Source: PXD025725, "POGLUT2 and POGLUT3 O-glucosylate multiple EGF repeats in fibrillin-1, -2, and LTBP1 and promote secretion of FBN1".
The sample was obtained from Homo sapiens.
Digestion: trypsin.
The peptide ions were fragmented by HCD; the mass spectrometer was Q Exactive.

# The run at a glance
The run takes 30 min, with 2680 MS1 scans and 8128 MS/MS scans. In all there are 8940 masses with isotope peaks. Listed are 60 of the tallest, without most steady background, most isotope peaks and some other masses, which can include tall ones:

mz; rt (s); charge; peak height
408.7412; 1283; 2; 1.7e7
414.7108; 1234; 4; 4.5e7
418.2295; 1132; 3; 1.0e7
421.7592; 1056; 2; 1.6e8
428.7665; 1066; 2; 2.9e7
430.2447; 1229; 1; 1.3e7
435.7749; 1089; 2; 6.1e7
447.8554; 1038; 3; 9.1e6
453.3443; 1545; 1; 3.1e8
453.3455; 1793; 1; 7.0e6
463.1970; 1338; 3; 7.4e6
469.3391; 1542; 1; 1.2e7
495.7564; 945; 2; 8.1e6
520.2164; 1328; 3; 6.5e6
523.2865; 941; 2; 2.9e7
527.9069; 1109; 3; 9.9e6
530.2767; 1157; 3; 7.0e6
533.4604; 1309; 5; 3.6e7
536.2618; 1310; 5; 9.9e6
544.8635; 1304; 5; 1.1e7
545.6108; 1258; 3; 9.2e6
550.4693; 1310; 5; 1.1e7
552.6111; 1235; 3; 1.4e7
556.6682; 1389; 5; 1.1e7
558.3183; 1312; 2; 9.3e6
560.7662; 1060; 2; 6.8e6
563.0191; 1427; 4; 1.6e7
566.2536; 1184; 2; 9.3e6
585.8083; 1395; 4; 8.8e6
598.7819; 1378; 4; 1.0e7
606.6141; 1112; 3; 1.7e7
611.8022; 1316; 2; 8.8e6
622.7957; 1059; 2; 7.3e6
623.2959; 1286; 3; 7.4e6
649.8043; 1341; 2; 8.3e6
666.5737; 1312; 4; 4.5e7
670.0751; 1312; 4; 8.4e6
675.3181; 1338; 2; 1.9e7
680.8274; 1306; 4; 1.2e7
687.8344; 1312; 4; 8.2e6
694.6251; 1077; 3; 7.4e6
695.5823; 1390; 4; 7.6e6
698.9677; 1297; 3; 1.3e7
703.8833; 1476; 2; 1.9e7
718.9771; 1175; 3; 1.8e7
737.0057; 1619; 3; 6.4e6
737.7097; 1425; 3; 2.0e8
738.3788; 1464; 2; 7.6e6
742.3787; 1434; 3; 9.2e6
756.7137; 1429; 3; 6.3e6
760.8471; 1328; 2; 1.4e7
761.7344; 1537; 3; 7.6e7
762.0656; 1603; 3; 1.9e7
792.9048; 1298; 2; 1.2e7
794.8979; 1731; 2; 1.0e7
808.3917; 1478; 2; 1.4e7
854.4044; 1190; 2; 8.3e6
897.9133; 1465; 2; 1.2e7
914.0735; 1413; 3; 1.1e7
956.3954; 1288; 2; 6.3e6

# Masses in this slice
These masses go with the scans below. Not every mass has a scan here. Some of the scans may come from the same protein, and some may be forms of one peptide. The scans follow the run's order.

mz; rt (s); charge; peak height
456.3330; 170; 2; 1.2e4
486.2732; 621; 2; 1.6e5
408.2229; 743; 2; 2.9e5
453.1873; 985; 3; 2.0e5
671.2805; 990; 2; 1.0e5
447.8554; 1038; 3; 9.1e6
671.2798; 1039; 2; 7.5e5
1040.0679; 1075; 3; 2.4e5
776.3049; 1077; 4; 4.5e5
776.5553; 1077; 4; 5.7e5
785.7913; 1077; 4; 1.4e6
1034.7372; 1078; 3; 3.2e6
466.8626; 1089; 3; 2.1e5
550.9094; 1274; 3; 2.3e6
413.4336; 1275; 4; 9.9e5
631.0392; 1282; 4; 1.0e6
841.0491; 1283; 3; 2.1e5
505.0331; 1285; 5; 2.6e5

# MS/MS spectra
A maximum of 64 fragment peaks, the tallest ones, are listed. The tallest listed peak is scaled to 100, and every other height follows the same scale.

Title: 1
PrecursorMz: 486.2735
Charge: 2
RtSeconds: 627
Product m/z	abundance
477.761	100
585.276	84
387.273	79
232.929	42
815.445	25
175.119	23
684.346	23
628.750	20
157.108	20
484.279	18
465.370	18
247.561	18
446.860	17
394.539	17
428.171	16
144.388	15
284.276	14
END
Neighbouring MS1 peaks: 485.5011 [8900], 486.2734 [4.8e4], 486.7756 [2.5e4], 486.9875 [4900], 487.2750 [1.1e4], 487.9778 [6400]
Assignments: y1+ +R = 175.119, y3+ +VL = 387.273, y7+ = 815.445, b5+ = 585.276, b6+ +V = 684.346, y1-H2O+ = 157.108, prec-NH3++ = 477.761
Call: RGQQDVLR [0.99]
Source protein: Fibrillin-2 (FBN2, P35556)

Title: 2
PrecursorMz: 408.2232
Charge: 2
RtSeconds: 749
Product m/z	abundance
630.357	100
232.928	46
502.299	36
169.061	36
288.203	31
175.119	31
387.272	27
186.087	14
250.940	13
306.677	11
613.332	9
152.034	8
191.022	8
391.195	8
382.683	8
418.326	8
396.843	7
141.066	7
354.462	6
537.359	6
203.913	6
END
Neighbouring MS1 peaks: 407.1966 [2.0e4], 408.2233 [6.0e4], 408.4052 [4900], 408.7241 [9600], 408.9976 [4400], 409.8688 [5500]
Assignments: y1+ +R = 175.119, y2+ +L = 288.203, y3+ +V = 387.272, y4+ +D = 502.299, y5+ +Q = 630.357, b2+ +GQ = 186.087, y5-NH3+ = 613.332, y5-H2O++ = 306.677, b2-NH3+ = 169.061
Call: GQQDVLR [0.99]
Source protein: Fibrillin-2 (FBN2, P35556)

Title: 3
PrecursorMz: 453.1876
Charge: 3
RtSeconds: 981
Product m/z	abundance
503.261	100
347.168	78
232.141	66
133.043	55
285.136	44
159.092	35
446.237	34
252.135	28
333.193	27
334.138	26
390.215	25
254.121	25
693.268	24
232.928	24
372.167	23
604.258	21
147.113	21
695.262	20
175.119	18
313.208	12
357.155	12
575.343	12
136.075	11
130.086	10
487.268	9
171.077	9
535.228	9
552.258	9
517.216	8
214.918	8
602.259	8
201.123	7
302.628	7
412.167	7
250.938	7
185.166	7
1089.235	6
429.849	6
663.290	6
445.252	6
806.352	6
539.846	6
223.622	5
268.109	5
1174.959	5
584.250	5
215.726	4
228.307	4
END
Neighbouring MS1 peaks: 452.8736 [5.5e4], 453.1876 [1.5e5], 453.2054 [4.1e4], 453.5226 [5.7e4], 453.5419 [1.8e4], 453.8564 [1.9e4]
Assignments: y1+ +K = 147.113, y2+ +W = 333.193, y3+ +G = 390.215, y4+ +P(ox) = 503.261, y4++ = 252.135, y5+ +C(cam) = 663.290, y6++ +C(cam) = 412.167, b2+ +FH = 285.136, b3+ +S = 372.167, b4+ +Y = 535.228, b5+ +C(cam) = 695.262, y1-NH3+ = 130.086, b4-H2O+ = 517.216, int. P(ox)G = 171.077, int. P(ox)GW = 357.155, imm C(cam) = 133.043, imm Y = 136.075, imm W = 159.092
Call: FHSYC(cam)C(cam)P(ox)GWK [0.90]
Source protein: Fibrillin-2 (FBN2, P35556)

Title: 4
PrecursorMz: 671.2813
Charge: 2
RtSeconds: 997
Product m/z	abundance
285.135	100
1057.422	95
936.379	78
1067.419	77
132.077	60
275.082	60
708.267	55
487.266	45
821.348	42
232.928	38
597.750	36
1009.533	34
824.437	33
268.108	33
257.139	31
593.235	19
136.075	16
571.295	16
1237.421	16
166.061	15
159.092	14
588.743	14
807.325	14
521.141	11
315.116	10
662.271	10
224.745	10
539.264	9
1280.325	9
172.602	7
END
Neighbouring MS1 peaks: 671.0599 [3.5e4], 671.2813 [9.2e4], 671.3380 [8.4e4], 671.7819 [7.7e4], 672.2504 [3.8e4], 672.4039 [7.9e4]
Assignments: y4+ = 487.266, y6+ +C(cam)C(cam) = 807.325, y8+ +SY = 1057.422, y9++ +H = 597.750, b2+ +FH = 285.135, y9-H2O++ = 588.743, a2+ = 257.139, prec-H2O++ = 662.271, imm Y = 136.075, imm W = 159.092
Call: FHSYC(cam)C(cam)PGWK [0.90]
Source protein: Fibrillin-2 (FBN2, P35556)
Likely interfering peptide: NC(cam)MDIDEC(cam)ER (2+), giving b2+ = 275.082, y4+ = 593.235, y6+ = 821.348, y7+ = 936.379, y8+ = 1067.419

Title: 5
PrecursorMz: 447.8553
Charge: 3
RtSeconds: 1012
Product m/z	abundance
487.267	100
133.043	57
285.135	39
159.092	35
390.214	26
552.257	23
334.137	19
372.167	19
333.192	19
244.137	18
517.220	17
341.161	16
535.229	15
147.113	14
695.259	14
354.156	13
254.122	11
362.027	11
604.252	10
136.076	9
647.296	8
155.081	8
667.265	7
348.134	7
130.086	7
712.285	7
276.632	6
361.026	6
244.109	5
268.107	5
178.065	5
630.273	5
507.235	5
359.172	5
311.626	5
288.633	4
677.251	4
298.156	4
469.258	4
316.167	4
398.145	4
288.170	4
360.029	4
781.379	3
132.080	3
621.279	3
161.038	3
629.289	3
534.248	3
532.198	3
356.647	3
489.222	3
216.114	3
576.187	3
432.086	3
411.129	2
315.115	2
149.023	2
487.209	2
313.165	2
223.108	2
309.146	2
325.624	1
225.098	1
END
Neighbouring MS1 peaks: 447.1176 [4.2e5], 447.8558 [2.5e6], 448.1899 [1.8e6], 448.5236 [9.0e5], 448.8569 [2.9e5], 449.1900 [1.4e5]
Against scan 3, the neutral mass is about 16.00 Da lighter. Recurring here: that scan's b2+, b3+, b4+, b5+, y1+, y2+ and y3+. Shifted by that mass, divided by the ion's charge: that scan's y4+ to 487.267, y4++ to 244.137, y5+ to 647.296.
Assignments: y1+ +K = 147.113, y2+ +W = 333.192, y3+ +G = 390.214, y4+ +P = 487.267, y4++ = 244.137, y5+ +C(cam) = 647.296, b2+ +FH = 285.135, b3+ +S = 372.167, b4+ +Y = 535.229, b5+ +C(cam) = 695.259, b5++ = 348.134, y1-NH3+ = 130.086, y2-NH3+ = 316.167, y4-H2O+ = 469.258, y5-NH3+ = 630.273, b3-H2O+ = 354.156, b4-H2O+ = 517.220, b5-H2O+ = 677.251, a4+ = 507.235, a5+ = 667.265, int. PG = 155.081, int. GW-CO = 216.114, int. HS = 225.098, int. GW = 244.109, int. C(cam)PG = 315.115, int. PGW = 341.161, imm C(cam) = 133.043, imm Y = 136.076, imm W = 159.092
Call: FHSYC(cam)C(cam)PGWK [0.99]
Source protein: Fibrillin-2 (FBN2, P35556)

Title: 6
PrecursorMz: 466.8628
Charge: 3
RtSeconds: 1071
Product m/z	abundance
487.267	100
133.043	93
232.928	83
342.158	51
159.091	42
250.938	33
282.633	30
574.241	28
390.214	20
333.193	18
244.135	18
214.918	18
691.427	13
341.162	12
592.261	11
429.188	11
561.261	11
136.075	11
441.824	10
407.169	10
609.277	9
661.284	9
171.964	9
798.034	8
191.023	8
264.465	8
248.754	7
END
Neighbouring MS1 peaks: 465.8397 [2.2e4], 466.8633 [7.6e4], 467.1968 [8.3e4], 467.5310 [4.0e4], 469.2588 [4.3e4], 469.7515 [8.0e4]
Relative to scan 5, the neutral mass is about 57.02 Da heavier. Shared peaks include that scan's y2+, y3+, y4+ and y4++. Shifted by that mass: scan 5's b2+ to 342.158, b3+ to 429.188.
Assignments: y2+ +WK = 333.193, y3+ +G = 390.214, y4+ +P = 487.267, y4++ = 244.135, b2+ +(cam)-FH = 342.158, b3+ +S = 429.188, b4-H2O+ = 574.241, int. PGW = 341.162, imm C(cam) = 133.043, imm Y = 136.075, imm W = 159.091
Call: (cam)-FHSYC(cam)C(cam)PGWK [0.50]; FH(cam)SYC(cam)C(cam)PGWK [0.20]
Source protein: Fibrillin-2 (FBN2, P35556), if the peptide is right

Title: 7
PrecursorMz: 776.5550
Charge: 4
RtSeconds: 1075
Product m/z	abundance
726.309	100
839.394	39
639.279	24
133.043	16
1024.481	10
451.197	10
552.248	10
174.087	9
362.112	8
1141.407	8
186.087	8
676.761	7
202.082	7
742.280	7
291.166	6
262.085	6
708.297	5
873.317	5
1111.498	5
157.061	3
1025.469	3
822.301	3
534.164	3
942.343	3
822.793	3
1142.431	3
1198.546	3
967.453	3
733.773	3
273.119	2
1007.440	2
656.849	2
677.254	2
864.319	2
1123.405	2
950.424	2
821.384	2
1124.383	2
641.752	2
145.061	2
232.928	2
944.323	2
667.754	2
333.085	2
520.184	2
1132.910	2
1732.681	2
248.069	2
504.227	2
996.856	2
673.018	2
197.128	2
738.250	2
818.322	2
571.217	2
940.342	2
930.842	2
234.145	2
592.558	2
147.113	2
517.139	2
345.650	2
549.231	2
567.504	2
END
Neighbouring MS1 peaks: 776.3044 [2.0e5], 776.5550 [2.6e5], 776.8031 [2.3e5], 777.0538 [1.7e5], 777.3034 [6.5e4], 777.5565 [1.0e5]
Assignments: y1+ +K = 147.113, y2+ +S = 234.145, y3+ +G = 291.166, y4+ +C(cam) = 451.197, y5+ +T = 552.248, y6+ +S = 639.279, y7+ +S = 726.309, y8+ +I = 839.394, y9+ +Q = 967.453, y10+ +G = 1024.481, y11+ +S = 1111.498, y12+ +S = 1198.546, b2+ +NS = 202.082, b3+ +C(cam) = 362.112, b5+ +GD = 534.164, b7+ +GF = 738.250, b10+ +C(cam)SR = 1141.407, b10++ = 571.217, b12++ +PN = 676.761, b13++ +M = 742.280, b14++ +C(cam) = 822.301, y7-H2O+ = 708.297, y8-H2O+ = 821.384, y9-NH3+ = 950.424, y10-NH3+ = 1007.440, y10-NH3++ = 504.227, y16-H2O+ = 1732.681, b5-NH3+ = 517.139, b10-H2O+ = 1123.405, b10-NH3+ = 1124.383, b12-H2O++ = 667.754, b13-NH3++ = 733.773, b15-NH3++ = 864.319, b16-NH3++ = 944.323, a2+ = 174.087, int. SG = 145.061, int. GQ = 186.087, int. SC(cam) = 248.069, int. C(cam)T = 262.085, int. SGQ = 273.119, int. C(cam)GD = 333.085, imm C(cam) = 133.043
Call: NSC(cam)GDGFC(cam)SRPNMC(cam)TC(cam)SSGQISSTC(cam)GSK via the M+1 peak [0.95]
Source protein: Fibrillin-2 (FBN2, P35556)

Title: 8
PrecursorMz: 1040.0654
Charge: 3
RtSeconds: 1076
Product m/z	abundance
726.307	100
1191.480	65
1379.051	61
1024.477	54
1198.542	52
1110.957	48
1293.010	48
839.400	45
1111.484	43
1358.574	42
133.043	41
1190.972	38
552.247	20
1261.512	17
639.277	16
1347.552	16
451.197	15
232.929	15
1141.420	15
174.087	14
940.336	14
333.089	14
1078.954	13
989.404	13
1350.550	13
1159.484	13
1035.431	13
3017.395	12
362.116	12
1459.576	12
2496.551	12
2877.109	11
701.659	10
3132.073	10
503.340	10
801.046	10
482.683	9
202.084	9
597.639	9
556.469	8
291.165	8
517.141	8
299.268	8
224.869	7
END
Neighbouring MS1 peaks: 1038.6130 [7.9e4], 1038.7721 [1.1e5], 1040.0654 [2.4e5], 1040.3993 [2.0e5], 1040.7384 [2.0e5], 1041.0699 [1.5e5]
Assignments: y3+ +GSK = 291.165, y4+ +C(cam) = 451.197, y5+ +T = 552.247, y6+ +S = 639.277, y7+ +S = 726.307, y8+ +I = 839.400, y10+ +GQ = 1024.477, y11+ +S = 1111.484, y12+ +S = 1198.542, y13+ +C(cam) = 1358.574, y18++ = 989.404, y20++ +SR = 1110.957, y21++ +C(cam) = 1190.972, y23++ +GF = 1293.010, y24++ +D = 1350.550, y25++ +G = 1379.051, b2+ +NS = 202.084, b3+ +C(cam) = 362.116, b10+ = 1141.420, b5-NH3+ = 517.141, a2+ = 174.087, int. C(cam)GD = 333.089, imm C(cam) = 133.043, y21++ 13C = 1191.480
Call: NSC(cam)GDGFC(cam)SRPNM(ox)C(cam)TC(cam)SSGQISSTC(cam)GSK [0.99]
Source protein: Fibrillin-2 (FBN2, P35556)

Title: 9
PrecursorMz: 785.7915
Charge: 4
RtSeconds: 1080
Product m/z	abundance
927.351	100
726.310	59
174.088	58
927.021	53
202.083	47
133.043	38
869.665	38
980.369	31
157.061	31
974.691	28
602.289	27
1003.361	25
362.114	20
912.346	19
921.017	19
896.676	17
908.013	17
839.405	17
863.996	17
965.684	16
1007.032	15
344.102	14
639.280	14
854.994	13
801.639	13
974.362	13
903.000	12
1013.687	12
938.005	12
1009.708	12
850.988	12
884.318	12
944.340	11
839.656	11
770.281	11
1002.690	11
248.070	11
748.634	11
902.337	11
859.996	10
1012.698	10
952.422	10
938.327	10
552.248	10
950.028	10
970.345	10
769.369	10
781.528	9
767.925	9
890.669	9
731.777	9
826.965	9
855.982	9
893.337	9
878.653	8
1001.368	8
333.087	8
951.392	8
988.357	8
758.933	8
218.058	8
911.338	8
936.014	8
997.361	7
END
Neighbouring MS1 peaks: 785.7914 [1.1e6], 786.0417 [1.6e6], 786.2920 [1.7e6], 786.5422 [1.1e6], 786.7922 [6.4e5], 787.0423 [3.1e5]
Assignments: none
Call: unidentified

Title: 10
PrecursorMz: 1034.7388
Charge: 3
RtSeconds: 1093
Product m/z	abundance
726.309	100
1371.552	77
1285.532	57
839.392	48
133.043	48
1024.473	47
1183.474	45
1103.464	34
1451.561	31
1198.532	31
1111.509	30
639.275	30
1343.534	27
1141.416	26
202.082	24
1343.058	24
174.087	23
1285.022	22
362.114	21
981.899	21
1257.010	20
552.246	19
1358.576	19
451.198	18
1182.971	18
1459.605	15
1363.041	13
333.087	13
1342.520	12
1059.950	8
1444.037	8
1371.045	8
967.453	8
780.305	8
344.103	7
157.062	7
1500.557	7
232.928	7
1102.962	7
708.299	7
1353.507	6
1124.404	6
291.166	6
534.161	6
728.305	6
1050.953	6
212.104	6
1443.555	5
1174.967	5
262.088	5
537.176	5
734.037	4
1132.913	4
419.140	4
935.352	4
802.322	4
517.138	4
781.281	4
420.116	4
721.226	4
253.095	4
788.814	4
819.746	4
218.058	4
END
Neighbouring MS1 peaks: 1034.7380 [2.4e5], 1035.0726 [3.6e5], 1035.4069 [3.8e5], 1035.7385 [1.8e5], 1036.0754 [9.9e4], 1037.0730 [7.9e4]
Compared with scan 8, this peptide measures about 15.98 Da lighter. Shared peaks include that scan's y4+, y5+, y6+, y7+, y8+, y10+, y12+ and y13+. Shifted by that mass, divided by the ion's charge: scan 8's y20++ to 1102.962, y21++ to 1182.971, y23++ to 1285.022, y25++ to 1371.045.
Assignments: y3+ +GSK = 291.166, y4+ +C(cam) = 451.198, y5+ +T = 552.246, y6+ +S = 639.275, y7+ +S = 726.309, y8+ +I = 839.392, y9+ +Q = 967.453, y10+ +G = 1024.473, y11+ +S = 1111.509, y12+ +S = 1198.532, y13+ +C(cam) = 1358.576, y14+ +T = 1459.605, y20++ = 1102.962, y21++ +C(cam) = 1182.971, y23++ +GF = 1285.022, y24++ +D = 1342.520, y25++ +G = 1371.045, b2+ +NS = 202.082, b3+ +C(cam) = 362.114, b4+ +G = 419.140, b5+ +D = 534.161, b10+ = 1141.416, y7-H2O+ = 708.299, b3-H2O+ = 344.103, b5-NH3+ = 517.138, b7-NH3+ = 721.226, a2+ = 174.087, int. PN = 212.104, int. C(cam)G = 218.058, int. C(cam)T = 262.088, int. C(cam)GD = 333.087, int. SC(cam)GD = 420.116, imm C(cam) = 133.043, y21++ 13C = 1183.474, y23++ 13C = 1285.532
Call: NSC(cam)GDGFC(cam)SRPNMC(cam)TC(cam)SSGQISSTC(cam)GSK [0.99]
Source protein: Fibrillin-2 (FBN2, P35556)

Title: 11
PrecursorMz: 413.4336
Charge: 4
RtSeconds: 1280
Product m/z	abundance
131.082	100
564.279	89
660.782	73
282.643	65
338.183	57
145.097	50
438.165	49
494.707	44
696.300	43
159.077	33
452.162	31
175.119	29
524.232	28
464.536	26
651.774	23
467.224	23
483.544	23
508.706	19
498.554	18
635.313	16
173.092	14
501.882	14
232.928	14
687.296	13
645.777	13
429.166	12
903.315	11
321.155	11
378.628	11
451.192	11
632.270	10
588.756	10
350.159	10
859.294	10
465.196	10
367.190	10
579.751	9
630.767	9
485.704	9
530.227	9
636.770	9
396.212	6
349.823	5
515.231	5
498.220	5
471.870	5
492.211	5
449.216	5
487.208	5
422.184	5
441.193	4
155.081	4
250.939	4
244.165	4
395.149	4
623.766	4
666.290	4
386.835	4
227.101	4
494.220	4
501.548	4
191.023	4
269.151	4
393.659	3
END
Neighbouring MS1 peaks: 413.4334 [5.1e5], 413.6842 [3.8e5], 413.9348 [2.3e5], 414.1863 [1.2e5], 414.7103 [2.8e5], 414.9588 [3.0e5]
Assignments: y1+ +R = 175.119, y2+ +Y = 338.183, y3+ +E = 467.224, y4+ +P = 564.279, y4++ = 282.643, y5+ +A = 635.313, y10++ = 588.756, y11++ +S = 632.270, y12++ +G = 660.782, y13++ +A = 696.300, b2+ +SA = 159.077, b10+ = 903.315, y2-NH3+ = 321.155, y3-H2O+ = 449.216, y10-H2O++ = 579.751, y12-H2O++ = 651.774, y13-H2O++ = 687.296, a2+ = 131.082, int. AT-CO = 145.097, int. AT-H2O = 155.081, int. AT = 173.092, int. PE = 227.101
Call: SATAGSEGGFLAPEYR with a calcium ion in place of two protons (+37.947 Da); the site is not settled [0.90]
Source protein: Fibrillin-2 (FBN2, P35556)

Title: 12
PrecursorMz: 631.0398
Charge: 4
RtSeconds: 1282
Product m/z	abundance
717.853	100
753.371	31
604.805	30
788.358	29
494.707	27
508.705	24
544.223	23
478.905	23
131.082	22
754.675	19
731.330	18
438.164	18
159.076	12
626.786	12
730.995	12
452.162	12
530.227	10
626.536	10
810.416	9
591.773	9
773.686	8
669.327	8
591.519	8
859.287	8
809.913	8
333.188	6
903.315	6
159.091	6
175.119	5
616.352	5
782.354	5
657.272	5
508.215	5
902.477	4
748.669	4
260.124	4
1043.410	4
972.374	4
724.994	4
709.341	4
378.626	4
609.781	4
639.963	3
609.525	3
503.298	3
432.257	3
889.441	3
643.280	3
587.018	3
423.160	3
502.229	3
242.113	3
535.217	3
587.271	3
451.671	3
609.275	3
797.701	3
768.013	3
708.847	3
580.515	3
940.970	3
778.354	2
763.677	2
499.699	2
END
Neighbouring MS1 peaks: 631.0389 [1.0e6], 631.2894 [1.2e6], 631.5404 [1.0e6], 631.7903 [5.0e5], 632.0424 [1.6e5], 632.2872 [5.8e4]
Compared with scan 11, the neutral mass is about 870.42 Da heavier. The peaks in common include that scan's b2+, b10+ and y1+. Moved by the same mass, divided by the ion's charge: that scan's y4++ to 717.853 (y13++ here).
Assignments: y1+ +R = 175.119, y3+ +AS = 333.188, y4+ +V = 432.257, y5+ +A = 503.298, y9+ = 889.441, y11++ +YR = 604.805, y12++ +E = 669.327, y13++ +P = 717.853, y13+++ = 478.905, y14++ +A = 753.371, y15++ +L = 809.913, y21+++ = 730.995, y22+++ +A = 754.675, y23+++ +T = 788.358, y23++++ = 591.519, y24++++ +A = 609.275, b2+ +SA = 159.076, b3+ +T = 260.124, b10+ = 903.315, y13-H2O++ = 708.847, y13-NH3++ = 709.341, b3-H2O+ = 242.113, a2+ = 131.082, prec-H2O++++ = 626.536, prec-NH3++++ = 626.786, y23++++ 13C = 591.773, y24++++ 13C = 609.525, y24++++ 13C2 = 609.781, y21+++ 13C = 731.330, y15++ 13C = 810.416
Call: SATAGSEGGFLAPEYREEGAAVASR with a calcium ion in place of two protons (+37.947 Da) (unlocalised) [0.90]
Source protein: Fibrillin-2 (FBN2, P35556)

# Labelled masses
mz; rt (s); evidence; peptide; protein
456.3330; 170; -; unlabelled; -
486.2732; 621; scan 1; RGQQDVLR; FBN2
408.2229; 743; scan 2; GQQDVLR; FBN2
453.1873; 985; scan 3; FHSYC(cam)C(cam)P(ox)GWK; FBN2
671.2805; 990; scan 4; FHSYC(cam)C(cam)PGWK; FBN2
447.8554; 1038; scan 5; FHSYC(cam)C(cam)PGWK; FBN2
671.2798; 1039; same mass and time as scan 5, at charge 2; FHSYC(cam)C(cam)PGWK; FBN2
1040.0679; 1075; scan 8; NSC(cam)GDGFC(cam)SRPNM(ox)C(cam)TC(cam)SSGQISSTC(cam)GSK; FBN2
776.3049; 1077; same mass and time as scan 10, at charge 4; NSC(cam)GDGFC(cam)SRPNMC(cam)TC(cam)SSGQISSTC(cam)GSK; FBN2
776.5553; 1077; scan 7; NSC(cam)GDGFC(cam)SRPNMC(cam)TC(cam)SSGQISSTC(cam)GSK via the M+1 peak; FBN2
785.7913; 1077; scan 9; unlabelled; -
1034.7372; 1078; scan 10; NSC(cam)GDGFC(cam)SRPNMC(cam)TC(cam)SSGQISSTC(cam)GSK; FBN2
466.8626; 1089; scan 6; (cam)-FHSYC(cam)C(cam)PGWK (uncertain); FBN2, if the peptide is right
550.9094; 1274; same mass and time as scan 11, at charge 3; SATAGSEGGFLAPEYR with a calcium ion in place of two protons (+37.947 Da); the site is not settled; FBN2
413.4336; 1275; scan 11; SATAGSEGGFLAPEYR, carrying a calcium ion in place of two protons (+37.947 Da) at an undetermined site; FBN2
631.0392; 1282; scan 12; SATAGSEGGFLAPEYREEGAAVASR and a calcium ion in place of two protons (+37.947 Da), position not fixed by the fragments; FBN2
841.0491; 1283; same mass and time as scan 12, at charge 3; SATAGSEGGFLAPEYREEGAAVASR + a calcium ion in place of two protons (+37.947 Da) (site open); FBN2
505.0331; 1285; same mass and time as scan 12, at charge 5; SATAGSEGGFLAPEYREEGAAVASR + a calcium ion in place of two protons (+37.947 Da) (site open); FBN2

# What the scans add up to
- Scans 1, 2, 3, 4, 5, 7, 8, 10, 11 and 12: 6 peptides of Fibrillin-2 (FBN2, P35556). These scans cover residues 49-73, 77-84, 93-102 and 117-144 of its 2912 residues. Scan 6 may belong here too.